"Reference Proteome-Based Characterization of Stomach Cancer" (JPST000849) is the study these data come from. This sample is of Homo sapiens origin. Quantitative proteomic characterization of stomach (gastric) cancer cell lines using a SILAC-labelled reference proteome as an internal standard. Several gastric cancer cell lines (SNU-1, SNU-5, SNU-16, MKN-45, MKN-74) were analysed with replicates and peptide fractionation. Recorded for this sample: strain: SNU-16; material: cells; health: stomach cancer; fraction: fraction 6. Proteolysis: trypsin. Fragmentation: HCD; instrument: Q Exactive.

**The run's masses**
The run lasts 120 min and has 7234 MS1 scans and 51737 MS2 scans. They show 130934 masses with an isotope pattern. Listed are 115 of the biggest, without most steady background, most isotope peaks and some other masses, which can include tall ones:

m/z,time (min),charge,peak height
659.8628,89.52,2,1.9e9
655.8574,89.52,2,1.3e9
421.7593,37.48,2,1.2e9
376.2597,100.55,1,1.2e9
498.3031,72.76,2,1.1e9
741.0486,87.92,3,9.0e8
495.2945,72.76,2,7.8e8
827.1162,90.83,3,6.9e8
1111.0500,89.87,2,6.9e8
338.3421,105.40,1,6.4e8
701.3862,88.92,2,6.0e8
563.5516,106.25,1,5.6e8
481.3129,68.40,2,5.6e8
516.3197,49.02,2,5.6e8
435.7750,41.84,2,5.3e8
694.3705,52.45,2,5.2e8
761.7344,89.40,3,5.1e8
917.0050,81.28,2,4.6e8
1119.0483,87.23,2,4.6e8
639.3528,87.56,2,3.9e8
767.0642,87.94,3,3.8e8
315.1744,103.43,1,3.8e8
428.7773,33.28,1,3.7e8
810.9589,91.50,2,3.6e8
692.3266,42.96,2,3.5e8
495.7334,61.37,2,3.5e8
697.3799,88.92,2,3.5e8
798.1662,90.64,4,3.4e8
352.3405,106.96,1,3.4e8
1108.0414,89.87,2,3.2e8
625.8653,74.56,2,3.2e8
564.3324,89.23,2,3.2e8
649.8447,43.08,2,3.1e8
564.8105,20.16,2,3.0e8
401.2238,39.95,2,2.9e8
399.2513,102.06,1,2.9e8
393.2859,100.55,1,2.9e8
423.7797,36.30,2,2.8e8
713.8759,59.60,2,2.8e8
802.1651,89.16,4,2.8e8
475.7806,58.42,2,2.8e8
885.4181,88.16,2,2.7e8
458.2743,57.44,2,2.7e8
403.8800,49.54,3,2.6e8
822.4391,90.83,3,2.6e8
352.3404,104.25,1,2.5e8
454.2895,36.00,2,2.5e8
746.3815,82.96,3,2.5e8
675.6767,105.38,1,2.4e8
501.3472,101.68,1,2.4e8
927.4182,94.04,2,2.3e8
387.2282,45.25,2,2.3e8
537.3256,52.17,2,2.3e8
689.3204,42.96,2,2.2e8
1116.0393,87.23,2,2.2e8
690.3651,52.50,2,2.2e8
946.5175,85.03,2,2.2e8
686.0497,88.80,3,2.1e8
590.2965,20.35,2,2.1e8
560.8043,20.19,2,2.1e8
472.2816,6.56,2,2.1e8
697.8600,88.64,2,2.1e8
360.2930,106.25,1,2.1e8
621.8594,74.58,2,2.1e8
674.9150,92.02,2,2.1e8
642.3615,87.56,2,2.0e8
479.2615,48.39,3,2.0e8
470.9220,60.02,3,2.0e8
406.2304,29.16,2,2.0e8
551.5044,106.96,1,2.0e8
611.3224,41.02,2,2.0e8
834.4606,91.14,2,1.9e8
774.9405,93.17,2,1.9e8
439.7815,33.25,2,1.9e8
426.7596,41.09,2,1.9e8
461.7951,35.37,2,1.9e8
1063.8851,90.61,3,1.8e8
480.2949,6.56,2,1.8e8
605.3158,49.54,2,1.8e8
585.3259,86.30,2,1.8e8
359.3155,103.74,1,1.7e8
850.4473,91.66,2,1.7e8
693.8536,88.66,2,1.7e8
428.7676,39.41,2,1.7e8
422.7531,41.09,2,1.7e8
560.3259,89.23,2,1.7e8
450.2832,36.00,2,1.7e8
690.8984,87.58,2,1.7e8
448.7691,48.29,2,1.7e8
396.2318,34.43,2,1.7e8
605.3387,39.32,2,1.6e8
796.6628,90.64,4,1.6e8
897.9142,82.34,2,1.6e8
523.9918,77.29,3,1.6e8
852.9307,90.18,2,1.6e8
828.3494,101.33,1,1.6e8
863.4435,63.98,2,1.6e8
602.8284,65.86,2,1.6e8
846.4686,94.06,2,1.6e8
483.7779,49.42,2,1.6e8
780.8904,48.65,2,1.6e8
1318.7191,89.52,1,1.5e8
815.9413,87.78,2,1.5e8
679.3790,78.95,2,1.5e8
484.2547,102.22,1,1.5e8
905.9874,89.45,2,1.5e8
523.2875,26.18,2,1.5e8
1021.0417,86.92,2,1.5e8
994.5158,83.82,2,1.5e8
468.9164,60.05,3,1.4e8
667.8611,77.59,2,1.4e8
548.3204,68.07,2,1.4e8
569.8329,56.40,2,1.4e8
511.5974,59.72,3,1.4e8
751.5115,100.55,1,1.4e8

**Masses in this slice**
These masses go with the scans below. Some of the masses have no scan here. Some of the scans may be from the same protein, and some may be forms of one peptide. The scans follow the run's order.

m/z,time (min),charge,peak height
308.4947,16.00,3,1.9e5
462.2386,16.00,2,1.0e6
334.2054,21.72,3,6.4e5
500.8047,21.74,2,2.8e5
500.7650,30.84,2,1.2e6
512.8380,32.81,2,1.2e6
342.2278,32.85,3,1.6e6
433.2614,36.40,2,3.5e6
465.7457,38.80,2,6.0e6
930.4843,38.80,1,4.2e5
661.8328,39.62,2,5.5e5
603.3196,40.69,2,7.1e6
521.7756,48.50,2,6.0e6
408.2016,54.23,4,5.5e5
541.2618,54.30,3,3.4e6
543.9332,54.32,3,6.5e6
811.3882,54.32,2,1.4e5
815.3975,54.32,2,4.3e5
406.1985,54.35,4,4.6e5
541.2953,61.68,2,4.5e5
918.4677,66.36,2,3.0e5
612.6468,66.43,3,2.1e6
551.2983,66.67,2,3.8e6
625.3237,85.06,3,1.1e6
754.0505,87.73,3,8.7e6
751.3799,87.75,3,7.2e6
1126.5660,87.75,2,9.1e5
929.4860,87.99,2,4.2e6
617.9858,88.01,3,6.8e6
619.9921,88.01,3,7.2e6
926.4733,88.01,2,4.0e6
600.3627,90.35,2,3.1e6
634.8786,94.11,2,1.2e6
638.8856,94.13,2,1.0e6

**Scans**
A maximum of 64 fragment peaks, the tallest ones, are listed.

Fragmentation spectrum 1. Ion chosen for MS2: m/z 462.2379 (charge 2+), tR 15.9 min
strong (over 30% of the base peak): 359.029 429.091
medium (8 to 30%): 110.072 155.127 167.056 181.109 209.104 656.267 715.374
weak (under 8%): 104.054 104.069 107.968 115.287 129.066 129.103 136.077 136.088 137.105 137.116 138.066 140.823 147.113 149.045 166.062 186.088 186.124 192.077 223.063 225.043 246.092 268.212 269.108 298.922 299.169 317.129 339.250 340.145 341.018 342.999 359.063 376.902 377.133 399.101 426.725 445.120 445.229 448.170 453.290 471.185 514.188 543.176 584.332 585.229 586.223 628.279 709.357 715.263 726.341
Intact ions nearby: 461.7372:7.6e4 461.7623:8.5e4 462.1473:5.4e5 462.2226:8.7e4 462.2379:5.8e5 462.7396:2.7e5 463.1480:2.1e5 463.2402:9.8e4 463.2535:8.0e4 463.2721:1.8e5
Interpreted peaks: 155.127 y1 +K[Label:13C(6)15N(2)], 268.212 y2 +I, 339.250 y3 +A, 453.290 y4 +N, 584.332 y5 +M, 715.374 y6 +M, 426.725 y7²⁺ +H, 209.104 b2 +AH, 340.145 b3 +M, 471.185 b4 +M, 585.229 b5 +N, 656.267 b6 +A, 137.116 y1-H2O, 181.109 a2, 317.129 int MNA, 377.133 int MMN, 448.170 int MMNA, 104.054 immonium M, 110.072 immonium H
Top candidate: AHMMNAIK[Label:13C(6)15N(2)] (prob. 99%)

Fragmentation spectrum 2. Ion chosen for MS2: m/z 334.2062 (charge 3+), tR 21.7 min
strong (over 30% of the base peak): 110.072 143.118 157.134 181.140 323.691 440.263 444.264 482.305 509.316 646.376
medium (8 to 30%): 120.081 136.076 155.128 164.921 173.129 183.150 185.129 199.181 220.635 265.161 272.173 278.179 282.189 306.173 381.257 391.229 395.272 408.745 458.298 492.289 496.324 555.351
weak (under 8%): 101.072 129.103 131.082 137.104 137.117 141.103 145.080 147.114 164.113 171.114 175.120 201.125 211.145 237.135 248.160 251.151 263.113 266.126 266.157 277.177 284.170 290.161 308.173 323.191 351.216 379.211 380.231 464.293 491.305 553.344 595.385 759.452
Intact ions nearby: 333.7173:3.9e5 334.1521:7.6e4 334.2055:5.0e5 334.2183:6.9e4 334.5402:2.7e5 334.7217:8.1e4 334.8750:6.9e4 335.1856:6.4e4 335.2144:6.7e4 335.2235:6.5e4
Interpreted peaks: 181.140 y1 +R[Label:13C(6)], 282.189 y2 +T, 381.257 y3 +V, 509.316 y4 +Q, 646.376 y5 +H, 323.691 y5²⁺, 380.231 y6²⁺ +L, 408.745 y7²⁺ +G, 444.264 y8²⁺ +A, 185.129 b2 +LA, 164.113 y1-NH3, 265.161 y2-NH3, 491.305 y4-H2O, 157.134 a2, 143.118 int GL-CO, 171.114 int GL, 173.129 int VT-CO, 201.125 int VT, 251.151 int LH, 266.126 int HQ, 308.173 int GLH, 379.211 int LHQ, 101.072 immonium Q, 110.072 immonium H
Top candidate: LAGLHQVTR[Label:13C(6)] (prob. 99%)

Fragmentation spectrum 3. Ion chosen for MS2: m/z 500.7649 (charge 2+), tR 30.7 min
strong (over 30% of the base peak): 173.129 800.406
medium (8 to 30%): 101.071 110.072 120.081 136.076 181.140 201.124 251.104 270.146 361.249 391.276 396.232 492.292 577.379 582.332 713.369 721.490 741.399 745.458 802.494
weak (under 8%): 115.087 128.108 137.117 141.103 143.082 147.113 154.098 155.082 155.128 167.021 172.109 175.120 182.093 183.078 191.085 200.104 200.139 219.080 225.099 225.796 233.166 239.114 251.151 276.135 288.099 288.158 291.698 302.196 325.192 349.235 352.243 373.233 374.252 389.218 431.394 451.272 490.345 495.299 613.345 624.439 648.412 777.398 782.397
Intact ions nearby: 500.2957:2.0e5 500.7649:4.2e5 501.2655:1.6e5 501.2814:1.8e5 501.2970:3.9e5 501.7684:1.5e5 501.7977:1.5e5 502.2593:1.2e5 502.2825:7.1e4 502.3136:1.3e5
Interpreted peaks: 181.140 y1 +R[Label:13C(6)], 325.192 y3 +GS, 396.232 y4 +A, 495.299 y5 +V, 582.332 y6 +S, 713.369 y7 +M, 800.406 y8 +S, 201.124 b2 +SI, 288.158 b3 +S, 782.397 y8-H2O, 270.146 b3-H2O, 173.129 a2, 191.085 int SM-CO, 219.080 int SM
Top candidate: SISMSVAGSR[Label:13C(6)] (prob. 99%)

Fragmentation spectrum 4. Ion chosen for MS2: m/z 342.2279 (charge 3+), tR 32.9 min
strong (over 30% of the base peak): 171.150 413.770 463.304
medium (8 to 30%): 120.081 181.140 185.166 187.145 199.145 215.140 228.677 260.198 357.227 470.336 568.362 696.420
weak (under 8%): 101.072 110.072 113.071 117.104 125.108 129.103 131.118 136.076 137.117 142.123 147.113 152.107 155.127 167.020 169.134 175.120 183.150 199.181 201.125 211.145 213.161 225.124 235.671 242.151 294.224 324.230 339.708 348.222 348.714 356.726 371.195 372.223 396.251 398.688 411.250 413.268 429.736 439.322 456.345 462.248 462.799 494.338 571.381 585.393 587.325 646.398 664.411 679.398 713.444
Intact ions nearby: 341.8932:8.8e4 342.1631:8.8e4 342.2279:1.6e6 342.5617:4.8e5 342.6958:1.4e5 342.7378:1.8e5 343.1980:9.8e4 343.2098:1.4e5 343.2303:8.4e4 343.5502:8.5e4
Interpreted peaks: 181.140 y1 +R[Label:13C(6)], 456.345 y3 +LR[Label:13C(6)], 228.677 y3²⁺, 585.393 y4 +E, 713.444 y5 +Q, 357.227 y5²⁺, 413.770 y6²⁺ +L, 463.304 y7²⁺ +V, 199.145 b2 +VV, 439.322 y3-NH3, 568.362 y4-NH3, 696.420 y5-NH3, 348.222 y5-H2O²⁺, 348.714 y5-NH3²⁺, 664.411 b6-H2O, 171.150 a2, 185.166 int VL-CO, 213.161 int VL, 242.151 int LQ, 371.195 int LQE, 101.072 immonium Q
Top candidate: VVLQELR[Label:13C(6)]R[Label:13C(6)] (prob. 99%)

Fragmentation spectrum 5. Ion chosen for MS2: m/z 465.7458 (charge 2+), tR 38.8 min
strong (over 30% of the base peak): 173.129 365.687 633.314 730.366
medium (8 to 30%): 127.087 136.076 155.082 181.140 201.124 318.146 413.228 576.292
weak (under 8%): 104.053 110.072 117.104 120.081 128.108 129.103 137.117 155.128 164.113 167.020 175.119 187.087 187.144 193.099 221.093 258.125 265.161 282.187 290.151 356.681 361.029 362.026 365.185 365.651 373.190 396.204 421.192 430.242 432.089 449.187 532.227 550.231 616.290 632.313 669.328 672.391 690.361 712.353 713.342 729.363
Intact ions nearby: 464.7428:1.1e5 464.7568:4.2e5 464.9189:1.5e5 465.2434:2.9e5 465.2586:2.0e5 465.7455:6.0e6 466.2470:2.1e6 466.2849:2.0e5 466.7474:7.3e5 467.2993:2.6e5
Interpreted peaks: 181.140 y1 +R[Label:13C(6)], 282.187 y2 +T, 413.228 y3 +M, 576.292 y4 +Y, 633.314 y5 +G, 730.366 y6 +P, 365.687 y6²⁺, 201.124 b2 +SL, 164.113 y1-NH3, 265.161 y2-NH3, 396.204 y3-NH3, 616.290 y5-NH3, 712.353 y6-H2O, 713.342 y6-NH3, 356.681 y6-H2O²⁺, 173.129 a2, 127.087 int PG-CO, 155.082 int PG, 193.099 int GY-CO, 221.093 int GY, 318.146 int PGY, 449.187 int PGYM, 550.231 int PGYMT, 104.053 immonium M, 136.076 immonium Y
Top candidate: SLPGYMTR[Label:13C(6)] (prob. 99%)

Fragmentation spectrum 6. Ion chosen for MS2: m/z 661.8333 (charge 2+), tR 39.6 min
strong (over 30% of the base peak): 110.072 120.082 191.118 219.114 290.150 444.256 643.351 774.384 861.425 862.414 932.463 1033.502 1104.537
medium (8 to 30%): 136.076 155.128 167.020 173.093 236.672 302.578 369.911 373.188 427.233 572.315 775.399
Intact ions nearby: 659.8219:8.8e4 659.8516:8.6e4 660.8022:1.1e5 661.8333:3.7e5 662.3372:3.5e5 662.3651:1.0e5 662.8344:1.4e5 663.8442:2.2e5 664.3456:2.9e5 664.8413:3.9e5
Interpreted peaks: 444.256 y4, 572.315 y5 +Q, 643.351 y6 +A, 774.384 y7 +M, 861.425 y8 +S, 932.463 y9 +A, 1033.502 y10 +T, 1104.537 y11 +A, 219.114 b2 +AF, 290.150 b3 +A, 427.233 y4-NH3, 373.188 b4-H2O, 191.118 a2, 173.093 int AT, 120.082 immonium F
Top candidate: AFATASMAQPATR (prob. 99%)

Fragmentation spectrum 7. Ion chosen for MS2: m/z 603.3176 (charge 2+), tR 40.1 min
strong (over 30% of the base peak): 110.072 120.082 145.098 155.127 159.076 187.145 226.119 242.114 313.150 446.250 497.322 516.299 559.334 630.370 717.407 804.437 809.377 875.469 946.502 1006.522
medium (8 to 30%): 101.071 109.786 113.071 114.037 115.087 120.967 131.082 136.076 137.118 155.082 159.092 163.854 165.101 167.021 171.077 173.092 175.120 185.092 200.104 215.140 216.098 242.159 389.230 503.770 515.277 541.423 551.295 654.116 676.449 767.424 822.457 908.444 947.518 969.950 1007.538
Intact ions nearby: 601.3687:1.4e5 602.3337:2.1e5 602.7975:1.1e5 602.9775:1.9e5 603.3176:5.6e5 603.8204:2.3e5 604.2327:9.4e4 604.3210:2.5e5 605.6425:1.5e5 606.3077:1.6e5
Interpreted peaks: 155.127 y1 +K[Label:13C(6)15N(2)], 242.159 y2 +S, 389.230 y3 +F, 446.250 y4 +G, 559.334 y5 +L, 630.370 y6 +A, 717.407 y7 +S, 804.437 y8 +S, 875.469 y9 +A, 946.502 y10 +A, 159.076 b2 +AS, 137.118 y1-H2O, 515.277 y11-H2O²⁺, 242.114 b3-H2O, 313.150 b4-H2O, 131.082 a2, 145.098 int TA-CO, 155.082 int TA-H2O, 173.092 int TA, 120.082 immonium F
Top candidate: ASTAASSALGFSK[Label:13C(6)15N(2)] (prob. 99%)

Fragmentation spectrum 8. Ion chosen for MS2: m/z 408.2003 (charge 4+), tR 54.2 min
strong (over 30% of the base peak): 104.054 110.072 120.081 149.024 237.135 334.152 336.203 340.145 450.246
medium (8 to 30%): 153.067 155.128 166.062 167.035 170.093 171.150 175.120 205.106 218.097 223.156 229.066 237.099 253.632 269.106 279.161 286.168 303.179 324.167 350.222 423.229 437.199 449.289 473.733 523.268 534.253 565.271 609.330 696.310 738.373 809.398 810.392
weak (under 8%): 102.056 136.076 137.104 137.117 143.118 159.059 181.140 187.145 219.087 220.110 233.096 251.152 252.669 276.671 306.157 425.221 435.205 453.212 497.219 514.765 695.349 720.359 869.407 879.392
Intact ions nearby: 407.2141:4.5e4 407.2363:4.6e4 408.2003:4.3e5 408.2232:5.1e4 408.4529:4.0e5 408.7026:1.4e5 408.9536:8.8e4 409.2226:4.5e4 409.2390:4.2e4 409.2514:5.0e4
Interpreted peaks: 155.128 y1 +K[Label:13C(6)15N(2)], 286.168 y2 +M, 423.229 y3 +H, 609.330 y5 +SV, 738.373 y6 +E, 869.407 y7 +M, 435.205 y7²⁺, 269.106 b2 +MH, 340.145 b3 +A, 437.199 b4 +P, 534.253 b5 +P, 324.167 b6²⁺ +I, 137.117 y1-H2O, 720.359 y6-H2O, 306.157 int HAP, 453.212 int ESVH, 102.056 immonium E, 104.054 immonium M, 110.072 immonium H
Top candidate: MHAPPINMESVHMK[Label:13C(6)15N(2)] (prob. 99%)

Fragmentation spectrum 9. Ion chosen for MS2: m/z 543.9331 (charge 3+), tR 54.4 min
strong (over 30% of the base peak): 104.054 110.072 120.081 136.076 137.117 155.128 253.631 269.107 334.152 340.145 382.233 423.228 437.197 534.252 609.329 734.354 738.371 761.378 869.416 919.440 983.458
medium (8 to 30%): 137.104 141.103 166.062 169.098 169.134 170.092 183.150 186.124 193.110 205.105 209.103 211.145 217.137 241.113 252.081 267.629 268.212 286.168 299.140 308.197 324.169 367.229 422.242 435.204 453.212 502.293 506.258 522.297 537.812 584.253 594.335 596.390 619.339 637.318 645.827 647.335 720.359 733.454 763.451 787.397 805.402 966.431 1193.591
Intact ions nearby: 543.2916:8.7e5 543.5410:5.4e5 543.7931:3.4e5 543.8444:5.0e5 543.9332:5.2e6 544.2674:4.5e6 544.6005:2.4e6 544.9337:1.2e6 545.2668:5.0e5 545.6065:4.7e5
Same neutral mass as scan 8, in a different charge state and at about the same time. The peaks in common include scan 8's b5, b6²⁺, y1, y2, y3, y5, y6 and y7.
Interpreted peaks: 155.128 y1 +K[Label:13C(6)15N(2)], 286.168 y2 +M, 423.228 y3 +H, 522.297 y4 +V, 609.329 y5 +S, 738.371 y6 +E, 869.416 y7 +M, 983.458 y8 +N, 1193.591 y10 +PI, 645.827 y11²⁺ +P, 269.107 b2 +MH, 340.145 b3 +A, 437.197 b4 +P, 534.252 b5 +P, 267.629 b5²⁺, 647.335 b6 +I, 324.169 b6²⁺, 761.378 b7 +N, 137.117 y1-H2O, 720.359 y6-H2O, 966.431 y8-NH3, 637.318 y11-NH3²⁺, 241.113 a2, 506.258 a5, 619.339 a6, 141.103 int AP-CO, 169.098 int AP, 183.150 int PI-CO, 209.103 int HA, 211.145 int PI, 308.197 int PPI, 422.242 int PPIN, 453.212 int ESVH, 104.054 immonium M, 110.072 immonium H
Top candidate: MHAPPINMESVHMK[Label:13C(6)15N(2)] (prob. 99%)

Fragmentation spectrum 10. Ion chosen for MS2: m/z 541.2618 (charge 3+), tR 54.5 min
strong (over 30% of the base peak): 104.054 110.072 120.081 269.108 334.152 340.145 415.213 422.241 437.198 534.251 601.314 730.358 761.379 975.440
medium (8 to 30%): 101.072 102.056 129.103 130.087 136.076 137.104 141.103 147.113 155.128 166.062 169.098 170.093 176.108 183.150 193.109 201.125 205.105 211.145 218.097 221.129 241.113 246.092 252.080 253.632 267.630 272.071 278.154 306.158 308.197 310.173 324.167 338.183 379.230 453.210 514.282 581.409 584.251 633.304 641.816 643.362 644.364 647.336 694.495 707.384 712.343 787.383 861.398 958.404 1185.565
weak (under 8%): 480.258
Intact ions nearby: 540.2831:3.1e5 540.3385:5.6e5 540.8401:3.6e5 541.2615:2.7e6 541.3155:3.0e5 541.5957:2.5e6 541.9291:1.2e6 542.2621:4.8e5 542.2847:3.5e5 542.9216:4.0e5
Compared with scan 8, this peptide measures about 8.01 Da lighter. The peaks in common include that scan's b2, b3, b4 and b5. Shifted by that mass: scan 8's y2 to 278.154, y3 to 415.213, y5 to 601.314, y6 to 730.358, y7 to 861.398.
Interpreted peaks: 147.113 y1 +K, 278.154 y2 +M, 415.213 y3 +H, 514.282 y4 +V, 601.314 y5 +S, 730.358 y6 +E, 861.398 y7 +M, 975.440 y8 +N, 641.816 y11²⁺ +PPI, 269.108 b2 +MH, 340.145 b3 +A, 437.198 b4 +P, 534.251 b5 +P, 267.630 b5²⁺, 647.336 b6 +I, 761.379 b7 +N, 129.103 y1-H2O, 130.087 y1-NH3, 712.343 y6-H2O, 633.304 y11-NH3²⁺, 241.113 a2, 141.103 int AP-CO, 169.098 int AP, 183.150 int PI-CO, 211.145 int PI, 218.097 int NM-CO, 246.092 int NM, 306.158 int HAP, 308.197 int PPI, 324.167 int SVH, 422.241 int PPIN, 453.210 int ESVH, 102.056 immonium E, 104.054 immonium M, 110.072 immonium H
Top candidate: MHAPPINMESVHMK (prob. 99%)

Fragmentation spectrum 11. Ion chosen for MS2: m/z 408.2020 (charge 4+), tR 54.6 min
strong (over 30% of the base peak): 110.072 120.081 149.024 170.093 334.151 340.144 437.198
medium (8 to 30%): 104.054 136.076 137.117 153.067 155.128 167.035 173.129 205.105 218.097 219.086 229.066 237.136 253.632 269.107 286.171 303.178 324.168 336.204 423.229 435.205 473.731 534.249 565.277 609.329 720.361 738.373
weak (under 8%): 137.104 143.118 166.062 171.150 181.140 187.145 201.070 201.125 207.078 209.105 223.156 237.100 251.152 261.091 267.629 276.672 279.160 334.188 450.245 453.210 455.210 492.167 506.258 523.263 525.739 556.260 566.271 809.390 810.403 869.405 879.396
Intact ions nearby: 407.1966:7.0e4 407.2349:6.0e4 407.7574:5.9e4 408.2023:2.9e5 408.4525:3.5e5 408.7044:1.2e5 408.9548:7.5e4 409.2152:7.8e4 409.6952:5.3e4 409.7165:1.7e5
The same neutral mass as scan 9, at another charge and at about the same time. Recurring here: that scan's b5²⁺, b6²⁺, y1, y2, y3, y5, y6 and y7.
Interpreted peaks: 155.128 y1 +K[Label:13C(6)15N(2)], 286.171 y2 +M, 423.229 y3 +H, 609.329 y5 +SV, 738.373 y6 +E, 869.405 y7 +M, 435.205 y7²⁺, 269.107 b2 +MH, 340.144 b3 +A, 437.198 b4 +P, 534.249 b5 +P, 267.629 b5²⁺, 324.168 b6²⁺ +I, 137.117 y1-H2O, 720.361 y6-H2O, 506.258 a5, 453.210 int ESVH, 455.210 int SVHM, 104.054 immonium M, 110.072 immonium H
Top candidate: MHAPPINMESVHMK[Label:13C(6)15N(2)] (prob. 99%)

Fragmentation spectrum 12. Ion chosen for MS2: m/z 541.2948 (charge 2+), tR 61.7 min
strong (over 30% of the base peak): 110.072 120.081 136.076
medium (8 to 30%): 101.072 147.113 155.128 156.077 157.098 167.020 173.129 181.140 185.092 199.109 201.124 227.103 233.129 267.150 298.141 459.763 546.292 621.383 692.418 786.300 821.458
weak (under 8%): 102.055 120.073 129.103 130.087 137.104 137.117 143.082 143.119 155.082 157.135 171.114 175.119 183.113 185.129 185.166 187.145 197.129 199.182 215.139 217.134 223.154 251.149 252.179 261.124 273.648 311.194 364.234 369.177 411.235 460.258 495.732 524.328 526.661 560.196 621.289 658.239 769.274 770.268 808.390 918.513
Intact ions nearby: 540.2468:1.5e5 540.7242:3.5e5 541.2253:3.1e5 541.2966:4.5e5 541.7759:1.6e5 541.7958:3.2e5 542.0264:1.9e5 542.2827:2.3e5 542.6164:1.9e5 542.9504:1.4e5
Interpreted peaks: 181.140 y1 +R[Label:13C(6)], 524.328 y4 +PFV, 621.383 y5 +P, 311.194 y5²⁺, 692.418 y6 +A, 821.458 y7 +E, 411.235 y7²⁺, 918.513 y8 +P, 459.763 y8²⁺, 261.124 b2 +YP, 233.129 a2, 199.109 int PE-CO, 227.103 int PE, 298.141 int PEA, 102.055 immonium E, 120.081 immonium F, 136.076 immonium Y
Top candidate: YPEAPPFVR[Label:13C(6)] (prob. 99%)

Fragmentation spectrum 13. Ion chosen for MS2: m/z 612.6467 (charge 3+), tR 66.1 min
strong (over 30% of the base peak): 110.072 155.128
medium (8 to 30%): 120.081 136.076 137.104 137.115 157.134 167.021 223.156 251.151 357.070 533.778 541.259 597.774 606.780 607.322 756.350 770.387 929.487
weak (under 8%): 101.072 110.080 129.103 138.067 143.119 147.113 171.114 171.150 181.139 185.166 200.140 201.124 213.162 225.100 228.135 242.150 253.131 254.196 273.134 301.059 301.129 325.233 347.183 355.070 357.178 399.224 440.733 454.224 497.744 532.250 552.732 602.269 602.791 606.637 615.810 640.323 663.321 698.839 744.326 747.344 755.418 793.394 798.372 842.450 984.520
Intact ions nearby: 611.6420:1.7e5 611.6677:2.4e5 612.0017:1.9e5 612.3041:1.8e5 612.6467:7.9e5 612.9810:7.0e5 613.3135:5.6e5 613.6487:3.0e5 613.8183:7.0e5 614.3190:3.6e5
Interpreted peaks: 155.128 y1 +K[Label:13C(6)15N(2)], 254.196 y2 +V, 325.233 y3 +A, 755.418 y7, 842.450 y8 +S, 929.487 y9 +S, 533.778 y10²⁺ +H, 793.394 y14²⁺, 251.151 b2 +HL, 607.322 b5 +NLE, 770.387 b6 +Y, 454.224 b7²⁺ +H, 497.744 b8²⁺ +S, 541.259 b9²⁺ +S, 606.780 b10²⁺ +M, 663.321 b11²⁺ +I, 698.839 b12²⁺ +A, 756.350 b13²⁺ +D, 137.115 y1-H2O, 347.183 b3-H2O, 532.250 b9-H2O²⁺, 597.774 b10-H2O²⁺, 747.344 b13-H2O²⁺, 223.156 a2, 606.637 parent-H2O³⁺, 143.119 int AV-CO, 171.114 int AV, 200.140 int LN-CO, 225.100 int HS, 228.135 int LN, 273.134 int YH-CO, 301.129 int YH, 357.178 int NLE, 110.072 immonium H, 136.076 immonium Y
Top candidate: HLNLEYHSSMIADAVK[Label:13C(6)15N(2)] (prob. 99%)

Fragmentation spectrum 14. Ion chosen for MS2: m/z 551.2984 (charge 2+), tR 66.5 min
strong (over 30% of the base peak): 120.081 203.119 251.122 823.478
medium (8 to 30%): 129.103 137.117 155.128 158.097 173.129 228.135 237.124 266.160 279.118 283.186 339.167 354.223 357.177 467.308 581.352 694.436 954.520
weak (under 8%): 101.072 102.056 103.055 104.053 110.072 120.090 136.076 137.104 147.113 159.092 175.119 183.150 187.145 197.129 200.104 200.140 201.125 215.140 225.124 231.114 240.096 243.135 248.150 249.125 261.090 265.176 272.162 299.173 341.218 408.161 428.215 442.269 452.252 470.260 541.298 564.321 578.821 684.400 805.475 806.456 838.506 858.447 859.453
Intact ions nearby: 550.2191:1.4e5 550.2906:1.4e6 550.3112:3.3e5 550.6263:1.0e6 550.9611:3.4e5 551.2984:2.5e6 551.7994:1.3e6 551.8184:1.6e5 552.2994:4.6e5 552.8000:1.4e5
Interpreted peaks: 155.128 y1 +K[Label:13C(6)15N(2)], 283.186 y2 +Q, 354.223 y3 +A, 467.308 y4 +L, 581.352 y5 +N, 694.436 y6 +L, 823.478 y7 +E, 954.520 y8 +M, 279.118 b2 +FM, 408.161 b3 +E, 137.117 y1-H2O, 265.176 y2-H2O, 266.160 y2-NH3, 564.321 y5-NH3, 805.475 y7-H2O, 806.456 y7-NH3, 251.122 a2, 200.104 int AQ, 200.140 int LN-CO, 215.140 int EL-CO, 225.124 int EL-H2O, 228.135 int LN, 243.135 int EL, 261.090 int ME, 299.173 int NLA, 339.167 int ELN-H2O, 341.218 int LNL, 357.177 int ELN, 470.260 int ELNL, 101.072 immonium Q, 102.056 immonium E, 104.053 immonium M, 120.081 immonium F
Top candidate: FMELNLAQK[Label:13C(6)15N(2)] (prob. 99%)

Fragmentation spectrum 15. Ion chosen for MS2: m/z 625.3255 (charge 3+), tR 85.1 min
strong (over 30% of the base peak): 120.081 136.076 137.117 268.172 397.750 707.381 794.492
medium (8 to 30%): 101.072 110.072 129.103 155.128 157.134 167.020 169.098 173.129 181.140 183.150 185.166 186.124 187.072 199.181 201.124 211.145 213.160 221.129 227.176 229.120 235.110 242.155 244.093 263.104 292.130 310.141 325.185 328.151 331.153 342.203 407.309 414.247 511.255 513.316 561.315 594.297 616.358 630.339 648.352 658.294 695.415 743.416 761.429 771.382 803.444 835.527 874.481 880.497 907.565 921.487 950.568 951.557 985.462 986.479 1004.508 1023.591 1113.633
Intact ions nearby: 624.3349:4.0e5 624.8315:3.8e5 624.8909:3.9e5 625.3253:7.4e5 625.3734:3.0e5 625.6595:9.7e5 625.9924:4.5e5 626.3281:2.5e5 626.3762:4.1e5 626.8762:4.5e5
Interpreted peaks: 181.140 y1 +R[Label:13C(6)], 268.172 y2 +S, 511.255 y4 +QD, 658.294 y5 +M[Oxidation], 771.382 y6 +L, 985.462 y8 +DV, 561.315 b5, 648.352 b6 +S, 761.429 b7 +L, 1004.508 b9 +QD, 594.297 y5-CH4SO, 707.381 y6-CH4SO, 331.153 b3-H2O, 630.339 b6-H2O, 743.416 b7-H2O, 325.185 int PNI, 101.072 immonium Q, 110.072 immonium H
Top candidate: HPNIVSLQDVLM[Oxidation]QDSR[Label:13C(6)] (prob. 99%)

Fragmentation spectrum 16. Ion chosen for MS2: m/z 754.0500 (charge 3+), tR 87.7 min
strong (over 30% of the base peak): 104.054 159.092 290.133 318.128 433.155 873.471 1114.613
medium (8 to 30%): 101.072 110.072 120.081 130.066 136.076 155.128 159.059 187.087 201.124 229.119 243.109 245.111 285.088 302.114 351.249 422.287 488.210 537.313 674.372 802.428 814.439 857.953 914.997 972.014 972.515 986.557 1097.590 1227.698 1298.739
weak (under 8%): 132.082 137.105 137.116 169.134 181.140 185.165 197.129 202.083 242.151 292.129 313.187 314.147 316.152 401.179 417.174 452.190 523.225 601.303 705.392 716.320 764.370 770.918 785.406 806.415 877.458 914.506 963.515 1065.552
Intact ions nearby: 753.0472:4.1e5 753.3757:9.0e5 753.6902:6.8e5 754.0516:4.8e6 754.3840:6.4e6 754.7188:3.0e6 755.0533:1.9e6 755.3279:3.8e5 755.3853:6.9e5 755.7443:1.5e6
Interpreted peaks: 155.128 y1 +K[Label:13C(6)15N(2)], 351.249 y3 +PV, 422.287 y4 +A, 537.313 y5 +D, 674.372 y6 +H, 802.428 y7 +Q, 873.471 y8 +A, 986.557 y9 +I, 1114.613 y10 +Q, 1227.698 y11 +I, 1298.739 y12 +A, 770.918 y14²⁺ +NQ, 814.439 y15²⁺ +S, 857.953 y16²⁺ +S, 914.506 y17²⁺ +L, 972.014 y18²⁺ +D, 318.128 b2 +MW, 433.155 b3 +D, 137.116 y1-H2O, 785.406 y7-NH3, 1097.590 y10-NH3, 705.392 y13-NH3²⁺, 290.133 a2, 169.134 int PV-CO, 197.129 int PV, 201.124 int LS, 202.083 int SN, 229.119 int DL, 242.151 int IQ, 243.109 int NQ, 302.114 int WD, 313.187 int QAI, 314.147 int NQA, 316.152 int DLS, 401.179 int SNQA, 417.174 int SSNQ, 452.190 int AQHD, 101.072 immonium Q, 104.054 immonium M, 110.072 immonium H, 159.092 immonium W, 972.515 y18²⁺ M+1
Top candidate: MWDLSSNQAIQIAQHDAPVK[Label:13C(6)15N(2)] (prob. 99%)

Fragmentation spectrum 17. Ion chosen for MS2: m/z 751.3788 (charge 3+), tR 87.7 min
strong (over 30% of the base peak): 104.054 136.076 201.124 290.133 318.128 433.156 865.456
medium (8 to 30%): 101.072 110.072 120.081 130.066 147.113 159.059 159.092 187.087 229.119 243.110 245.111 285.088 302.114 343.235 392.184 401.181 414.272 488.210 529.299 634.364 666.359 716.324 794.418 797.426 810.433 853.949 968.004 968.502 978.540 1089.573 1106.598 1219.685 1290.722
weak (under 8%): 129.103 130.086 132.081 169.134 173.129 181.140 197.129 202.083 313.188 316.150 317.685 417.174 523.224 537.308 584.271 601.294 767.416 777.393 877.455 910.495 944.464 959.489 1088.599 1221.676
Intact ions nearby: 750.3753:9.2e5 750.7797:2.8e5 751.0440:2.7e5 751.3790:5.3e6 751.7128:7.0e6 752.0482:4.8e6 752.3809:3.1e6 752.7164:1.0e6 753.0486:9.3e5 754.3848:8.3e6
Against scan 16, the neutral mass is about 8.01 Da lighter. Shared peaks include scan 16's b2 and b3. Moved by the same mass: that scan's y1 to 147.113, y3 to 343.235, y4 to 414.272, y5 to 529.299, y6 to 666.359.
Interpreted peaks: 147.113 y1 +K, 343.235 y3 +PV, 414.272 y4 +A, 529.299 y5 +D, 666.359 y6 +H, 794.418 y7 +Q, 865.456 y8 +A, 978.540 y9 +I, 1106.598 y10 +Q, 1219.685 y11 +I, 1290.722 y12 +A, 810.433 y15²⁺ +SNQ, 853.949 y16²⁺ +S, 910.495 y17²⁺ +L, 968.004 y18²⁺ +D, 318.128 b2 +MW, 433.156 b3 +D, 129.103 y1-H2O, 130.086 y1-NH3, 777.393 y7-NH3, 1089.573 y10-NH3, 959.489 y18-NH3²⁺, 290.133 a2, 169.134 int PV-CO, 173.129 int LS-CO, 197.129 int PV, 201.124 int LS, 202.083 int SN, 229.119 int DL, 243.110 int NQ, 302.114 int WD, 313.188 int QAI, 316.150 int DLS, 401.181 int SNQA, 417.174 int SSNQ, 101.072 immonium Q, 104.054 immonium M, 110.072 immonium H, 159.092 immonium W, 968.502 y18²⁺ M+1
Top candidate: MWDLSSNQAIQIAQHDAPVK (prob. 99%)

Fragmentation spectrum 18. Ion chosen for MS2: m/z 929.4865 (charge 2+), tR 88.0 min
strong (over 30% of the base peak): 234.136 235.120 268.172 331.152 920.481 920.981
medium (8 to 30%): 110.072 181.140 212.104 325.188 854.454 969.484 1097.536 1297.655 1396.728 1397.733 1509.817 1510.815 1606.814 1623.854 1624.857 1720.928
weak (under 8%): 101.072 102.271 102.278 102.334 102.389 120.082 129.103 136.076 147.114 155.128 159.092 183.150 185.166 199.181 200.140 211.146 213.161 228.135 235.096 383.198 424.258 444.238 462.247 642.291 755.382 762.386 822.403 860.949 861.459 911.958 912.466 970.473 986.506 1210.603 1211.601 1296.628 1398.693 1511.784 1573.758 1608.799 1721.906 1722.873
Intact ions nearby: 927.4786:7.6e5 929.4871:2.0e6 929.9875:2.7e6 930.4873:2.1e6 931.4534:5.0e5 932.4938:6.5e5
Compared with scan 15, the neutral mass is about 16.00 Da lighter. Shared peaks include scan 15's y1 and y2. Moved by the same mass: that scan's y5 to 642.291, y6 to 755.382, y8 to 969.484.
Interpreted peaks: 181.140 y1 +R[Label:13C(6)], 268.172 y2 +S, 383.198 y3 +D, 642.291 y5 +MQ, 755.382 y6 +L, 854.454 y7 +V, 969.484 y8 +D, 1097.536 y9 +Q, 1297.655 y11 +SL, 1396.728 y12 +V, 1509.817 y13 +I, 1623.854 y14 +N, 1720.928 y15 +P, 860.949 y15²⁺, 235.120 b2 +HP, 462.247 b4 +NI, 1606.814 y14-NH3, 331.152 b3-H2O, 444.238 b4-H2O, 986.506 b9-H2O, 1573.758 b14-NH3, 920.481 parent-H2O²⁺, 920.981 parent-NH3²⁺, 185.166 int IV-CO, 200.140 int NI-CO, 212.104 int PN, 213.161 int IV, 228.135 int NI, 325.188 int PNI, 424.258 int PNIV, 101.072 immonium Q, 110.072 immonium H, 1397.733 y12 M+1, 1510.815 y13 M+1, 1624.857 y14 M+1
Top candidate: HPNIVSLQDVLMQDSR[Label:13C(6)] (prob. 99%)

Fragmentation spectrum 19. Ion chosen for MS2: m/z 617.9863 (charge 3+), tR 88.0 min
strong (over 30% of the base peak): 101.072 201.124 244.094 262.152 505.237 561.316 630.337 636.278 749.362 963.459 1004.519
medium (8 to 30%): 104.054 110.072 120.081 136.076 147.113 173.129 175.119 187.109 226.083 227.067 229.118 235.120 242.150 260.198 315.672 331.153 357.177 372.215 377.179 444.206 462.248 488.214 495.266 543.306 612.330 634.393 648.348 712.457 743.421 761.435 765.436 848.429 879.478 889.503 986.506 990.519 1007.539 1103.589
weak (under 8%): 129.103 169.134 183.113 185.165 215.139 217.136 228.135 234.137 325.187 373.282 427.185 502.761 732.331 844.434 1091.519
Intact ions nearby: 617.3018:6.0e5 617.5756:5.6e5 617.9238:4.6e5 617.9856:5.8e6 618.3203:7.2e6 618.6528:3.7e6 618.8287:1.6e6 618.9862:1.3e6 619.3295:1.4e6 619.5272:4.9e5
Against scan 18, this peptide measures about 6.02 Da lighter. Shared peaks include scan 18's b2 and b4. Shifted by that mass: scan 18's y1 to 175.119, y2 to 262.152, y3 to 377.179, y5 to 636.278, y6 to 749.362.
Interpreted peaks: 175.119 y1 +R, 262.152 y2 +S, 377.179 y3 +D, 505.237 y4 +Q, 636.278 y5 +M, 749.362 y6 +L, 848.429 y7 +V, 963.459 y8 +D, 1091.519 y9 +Q, 235.120 b2 +HP, 462.248 b4 +NI, 561.316 b5 +V, 648.348 b6 +S, 761.435 b7 +L, 1004.519 b9 +QD, 502.761 b9²⁺, 1103.589 b10 +V, 488.214 y4-NH3, 732.331 y6-NH3, 331.153 b3-H2O, 543.306 b5-H2O, 630.337 b6-H2O, 315.672 b6-H2O²⁺, 743.421 b7-H2O, 372.215 b7-H2O²⁺, 986.506 b9-H2O, 173.129 int SL-CO, 183.113 int SL-H2O, 187.109 int VS, 201.124 int SL, 228.135 int NI, 242.150 int LQ, 244.094 int QD, 325.187 int PNI, 357.177 int LQD, 101.072 immonium Q, 104.054 immonium M, 110.072 immonium H
Top candidate: HPNIVSLQDVLMQDSR (prob. 99%)

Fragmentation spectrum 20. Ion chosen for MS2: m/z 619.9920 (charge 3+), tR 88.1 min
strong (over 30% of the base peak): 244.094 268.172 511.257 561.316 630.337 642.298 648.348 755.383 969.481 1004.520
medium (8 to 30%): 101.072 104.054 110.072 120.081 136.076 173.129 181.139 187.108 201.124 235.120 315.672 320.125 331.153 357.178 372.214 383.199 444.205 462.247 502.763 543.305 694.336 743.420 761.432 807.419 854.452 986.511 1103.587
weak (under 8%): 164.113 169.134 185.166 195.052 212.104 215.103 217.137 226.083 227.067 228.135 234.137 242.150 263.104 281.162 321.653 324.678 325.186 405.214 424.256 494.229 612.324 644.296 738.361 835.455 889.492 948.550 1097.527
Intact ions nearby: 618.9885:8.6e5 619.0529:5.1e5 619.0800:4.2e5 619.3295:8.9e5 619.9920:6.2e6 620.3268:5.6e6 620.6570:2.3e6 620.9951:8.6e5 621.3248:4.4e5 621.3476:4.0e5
The same neutral mass as scan 18, at another charge and at about the same time. Shared peaks include that scan's b4, y1, y2, y3, y5, y6, y7 and y8.
Interpreted peaks: 181.139 y1 +R[Label:13C(6)], 268.172 y2 +S, 383.199 y3 +D, 511.257 y4 +Q, 642.298 y5 +M, 321.653 y5²⁺, 755.383 y6 +L, 854.452 y7 +V, 969.481 y8 +D, 235.120 b2 +HP, 462.247 b4 +NI, 561.316 b5 +V, 281.162 b5²⁺, 648.348 b6 +S, 324.678 b6²⁺, 761.432 b7 +L, 889.492 b8 +Q, 1004.520 b9 +D, 502.763 b9²⁺, 1103.587 b10 +V, 164.113 y1-NH3, 494.229 y4-NH3, 738.361 y6-NH3, 331.153 b3-H2O, 543.305 b5-H2O, 630.337 b6-H2O, 315.672 b6-H2O²⁺, 743.420 b7-H2O, 372.214 b7-H2O²⁺, 986.511 b9-H2O, 173.129 int SL-CO, 187.108 int VS, 201.124 int SL, 212.104 int PN, 215.103 int DV, 228.135 int NI, 242.150 int LQ, 244.094 int QD, 325.186 int PNI, 357.178 int LQD, 424.256 int PNIV, 101.072 immonium Q, 104.054 immonium M, 110.072 immonium H
Top candidate: HPNIVSLQDVLMQDSR[Label:13C(6)] (prob. 99%)

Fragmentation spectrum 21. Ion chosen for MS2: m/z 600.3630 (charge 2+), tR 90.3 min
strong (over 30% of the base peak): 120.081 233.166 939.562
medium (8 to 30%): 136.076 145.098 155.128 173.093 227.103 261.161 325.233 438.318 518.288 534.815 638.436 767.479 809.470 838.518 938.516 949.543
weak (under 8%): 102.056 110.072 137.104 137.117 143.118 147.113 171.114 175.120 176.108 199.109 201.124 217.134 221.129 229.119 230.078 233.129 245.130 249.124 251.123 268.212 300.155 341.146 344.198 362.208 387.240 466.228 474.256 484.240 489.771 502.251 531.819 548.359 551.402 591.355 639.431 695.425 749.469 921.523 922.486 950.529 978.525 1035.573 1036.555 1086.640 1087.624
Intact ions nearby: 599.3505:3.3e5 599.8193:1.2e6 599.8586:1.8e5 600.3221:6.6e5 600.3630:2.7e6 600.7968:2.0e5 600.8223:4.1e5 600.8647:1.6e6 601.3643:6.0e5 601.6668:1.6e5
Interpreted peaks: 155.128 y1 +K[Label:13C(6)15N(2)], 268.212 y2 +L, 325.233 y3 +G, 438.318 y4 +I, 551.402 y5 +L, 638.436 y6 +S, 767.479 y7 +E, 838.518 y8 +A, 939.562 y9 +T, 1086.640 y10 +F, 261.161 b2 +LF, 362.208 b3 +T, 137.117 y1-H2O, 749.469 y7-H2O, 534.815 y10-H2O²⁺, 344.198 b3-H2O, 233.166 a2, 591.355 parent-H2O²⁺, 143.118 int IG-CO, 145.098 int TA-CO, 171.114 int IG, 173.093 int TA, 201.124 int SL, 221.129 int FT-CO, 249.124 int FT, 102.056 immonium E, 120.081 immonium F
Top candidate: LFTAESLIGLK[Label:13C(6)15N(2)] (prob. 99%)

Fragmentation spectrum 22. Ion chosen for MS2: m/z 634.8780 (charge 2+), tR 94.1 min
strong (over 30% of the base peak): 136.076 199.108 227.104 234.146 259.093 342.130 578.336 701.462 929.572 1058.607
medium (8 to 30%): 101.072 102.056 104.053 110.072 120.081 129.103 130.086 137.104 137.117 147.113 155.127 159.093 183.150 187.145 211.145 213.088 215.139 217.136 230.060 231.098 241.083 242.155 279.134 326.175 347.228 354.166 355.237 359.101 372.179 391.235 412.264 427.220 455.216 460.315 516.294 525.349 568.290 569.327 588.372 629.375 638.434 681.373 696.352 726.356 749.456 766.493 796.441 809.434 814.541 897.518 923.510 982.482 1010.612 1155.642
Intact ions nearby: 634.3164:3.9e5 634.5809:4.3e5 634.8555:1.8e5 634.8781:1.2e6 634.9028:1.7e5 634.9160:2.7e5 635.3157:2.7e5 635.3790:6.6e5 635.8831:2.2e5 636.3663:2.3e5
Interpreted peaks: 147.113 y1 +K, 234.146 y2 +S, 347.228 y3 +L, 460.315 y4 +L, 588.372 y5 +Q, 701.462 y6 +L, 814.541 y7 +I, 929.572 y8 +D, 1058.607 y9 +E, 1155.642 y10 +P, 578.336 y10²⁺, 211.145 b2 +IP, 455.216 b4 +ED, 568.290 b5 +I, 681.373 b6 +L, 809.434 b7 +Q, 129.103 y1-H2O, 130.086 y1-NH3, 569.327 y10-H2O²⁺, 183.150 a2, 427.220 a4, 199.108 int PE-CO, 227.104 int PE, 342.130 int PED, 355.237 int ILQ, 696.352 int PEDILQ, 101.072 immonium Q, 102.056 immonium E
Top candidate: IPEDILQLLSK (prob. 99%)

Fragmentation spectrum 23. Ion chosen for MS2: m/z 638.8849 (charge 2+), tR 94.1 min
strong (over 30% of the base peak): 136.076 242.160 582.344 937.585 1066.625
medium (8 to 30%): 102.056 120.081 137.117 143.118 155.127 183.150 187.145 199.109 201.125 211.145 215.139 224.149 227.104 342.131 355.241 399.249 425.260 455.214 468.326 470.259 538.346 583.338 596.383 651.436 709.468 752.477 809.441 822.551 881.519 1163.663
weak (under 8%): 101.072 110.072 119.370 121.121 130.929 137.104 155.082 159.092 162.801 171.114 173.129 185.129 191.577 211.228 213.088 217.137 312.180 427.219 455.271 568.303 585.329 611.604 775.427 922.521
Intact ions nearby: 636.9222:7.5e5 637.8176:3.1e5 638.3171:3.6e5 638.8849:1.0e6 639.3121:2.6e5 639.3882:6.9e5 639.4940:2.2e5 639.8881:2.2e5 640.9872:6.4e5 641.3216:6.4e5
Relative to scan 22, this peptide measures about 8.01 Da heavier. The peaks in common include that scan's b2, b4, b5 and b7. Shifted by that mass: that scan's y1 to 155.127, y2 to 242.160, y3 to 355.241, y4 to 468.326, y5 to 596.383.
Interpreted peaks: 155.127 y1 +K[Label:13C(6)15N(2)], 242.160 y2 +S, 355.241 y3 +L, 468.326 y4 +L, 596.383 y5 +Q, 709.468 y6 +L, 822.551 y7 +I, 937.585 y8 +D, 1066.625 y9 +E, 1163.663 y10 +P, 582.344 y10²⁺, 211.145 b2 +IP, 455.214 b4 +ED, 568.303 b5 +I, 809.441 b7 +LQ, 922.521 b8 +L, 137.117 y1-H2O, 224.149 y2-H2O, 183.150 a2, 427.219 a4, 173.129 int LS-CO, 199.109 int PE-CO, 201.125 int LS, 227.104 int PE, 342.131 int PED, 470.259 int DILQ, 101.072 immonium Q, 102.056 immonium E
Top candidate: IPEDILQLLSK[Label:13C(6)15N(2)] (prob. 99%)

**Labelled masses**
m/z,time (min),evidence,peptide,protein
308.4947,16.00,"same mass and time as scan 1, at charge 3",AHMMNAIK[Label:13C(6)15N(2)],EBNA1BP2
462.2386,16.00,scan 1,AHMMNAIK[Label:13C(6)15N(2)],EBNA1BP2
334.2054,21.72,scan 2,LAGLHQVTR[Label:13C(6)],RPP25
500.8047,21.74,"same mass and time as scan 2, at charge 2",LAGLHQVTR[Label:13C(6)],RPP25
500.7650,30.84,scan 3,SISMSVAGSR[Label:13C(6)],"KRT4 (or a close relative), a contaminant"
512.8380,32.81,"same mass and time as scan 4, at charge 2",VVLQELR[Label:13C(6)]R[Label:13C(6)],UBE2V1 (or a close relative)
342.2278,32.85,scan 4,VVLQELR[Label:13C(6)]R[Label:13C(6)],UBE2V1 (or a close relative)
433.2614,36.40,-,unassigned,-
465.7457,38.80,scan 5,SLPGYMTR[Label:13C(6)],IDH3B
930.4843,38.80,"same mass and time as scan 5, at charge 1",SLPGYMTR[Label:13C(6)],IDH3B
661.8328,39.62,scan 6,AFATASMAQPATR,RPP25
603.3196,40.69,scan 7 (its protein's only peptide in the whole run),ASTAASSALGFSK[Label:13C(6)15N(2)],NSD2 (rests on one peptide)
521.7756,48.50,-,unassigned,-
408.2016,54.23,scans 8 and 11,MHAPPINMESVHMK[Label:13C(6)15N(2)],ARCN1
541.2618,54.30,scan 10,MHAPPINMESVHMK,ARCN1
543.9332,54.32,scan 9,MHAPPINMESVHMK[Label:13C(6)15N(2)],ARCN1
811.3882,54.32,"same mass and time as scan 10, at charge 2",MHAPPINMESVHMK,ARCN1
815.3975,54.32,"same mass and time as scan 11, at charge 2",MHAPPINMESVHMK[Label:13C(6)15N(2)],ARCN1
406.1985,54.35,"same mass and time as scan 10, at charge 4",MHAPPINMESVHMK,ARCN1
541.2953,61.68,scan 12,YPEAPPFVR[Label:13C(6)],UBE2V1
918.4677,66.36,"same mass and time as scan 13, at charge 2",HLNLEYHSSMIADAVK[Label:13C(6)15N(2)],IDH3B
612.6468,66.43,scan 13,HLNLEYHSSMIADAVK[Label:13C(6)15N(2)],IDH3B
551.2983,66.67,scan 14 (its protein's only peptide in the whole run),FMELNLAQK[Label:13C(6)15N(2)],VBP1 (rests on one peptide)
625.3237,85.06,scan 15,HPNIVSLQDVLM[Oxidation]QDSR[Label:13C(6)],CDK1
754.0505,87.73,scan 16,MWDLSSNQAIQIAQHDAPVK[Label:13C(6)15N(2)],RAE1
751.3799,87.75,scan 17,MWDLSSNQAIQIAQHDAPVK,RAE1
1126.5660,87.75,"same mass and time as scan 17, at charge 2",MWDLSSNQAIQIAQHDAPVK,RAE1
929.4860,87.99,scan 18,HPNIVSLQDVLMQDSR[Label:13C(6)],CDK1
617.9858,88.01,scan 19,HPNIVSLQDVLMQDSR,CDK1
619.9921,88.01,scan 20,HPNIVSLQDVLMQDSR[Label:13C(6)],CDK1
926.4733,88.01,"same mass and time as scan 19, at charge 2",HPNIVSLQDVLMQDSR,CDK1
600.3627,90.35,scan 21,LFTAESLIGLK[Label:13C(6)15N(2)],ARCN1
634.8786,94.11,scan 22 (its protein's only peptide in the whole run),IPEDILQLLSK,SKA3 (rests on one peptide)
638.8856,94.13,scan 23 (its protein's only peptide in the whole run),IPEDILQLLSK[Label:13C(6)15N(2)],SKA3 (rests on one peptide)

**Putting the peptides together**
- Scans 2 and 6: 2 peptides of Ribonuclease P protein subunit p25 (RPP25, Q9BUL9). These scans cover residues 51-63 and 88-96 of its 199 residues.
- Scans 4 and 12: 2 peptides of Ubiquitin-conjugating enzyme E2 variant 1 (UBE2V1, Q13404). These scans cover residues 75-83 and 119-126 of its 147 residues. 1 of the peptides could also come from a close relative.
- Scans 5 and 13: 2 peptides of Isocitrate dehydrogenase [NAD] subunit beta, mitochondrial (IDH3B, O43837). These scans cover residues 147-154 and 335-350 of its 385 residues.
- Scans 8, 9, 10, 11 and 21: 2 peptides of Coatomer subunit delta (ARCN1, P48444). These scans cover residues 264-277 and 337-347 of its 511 residues.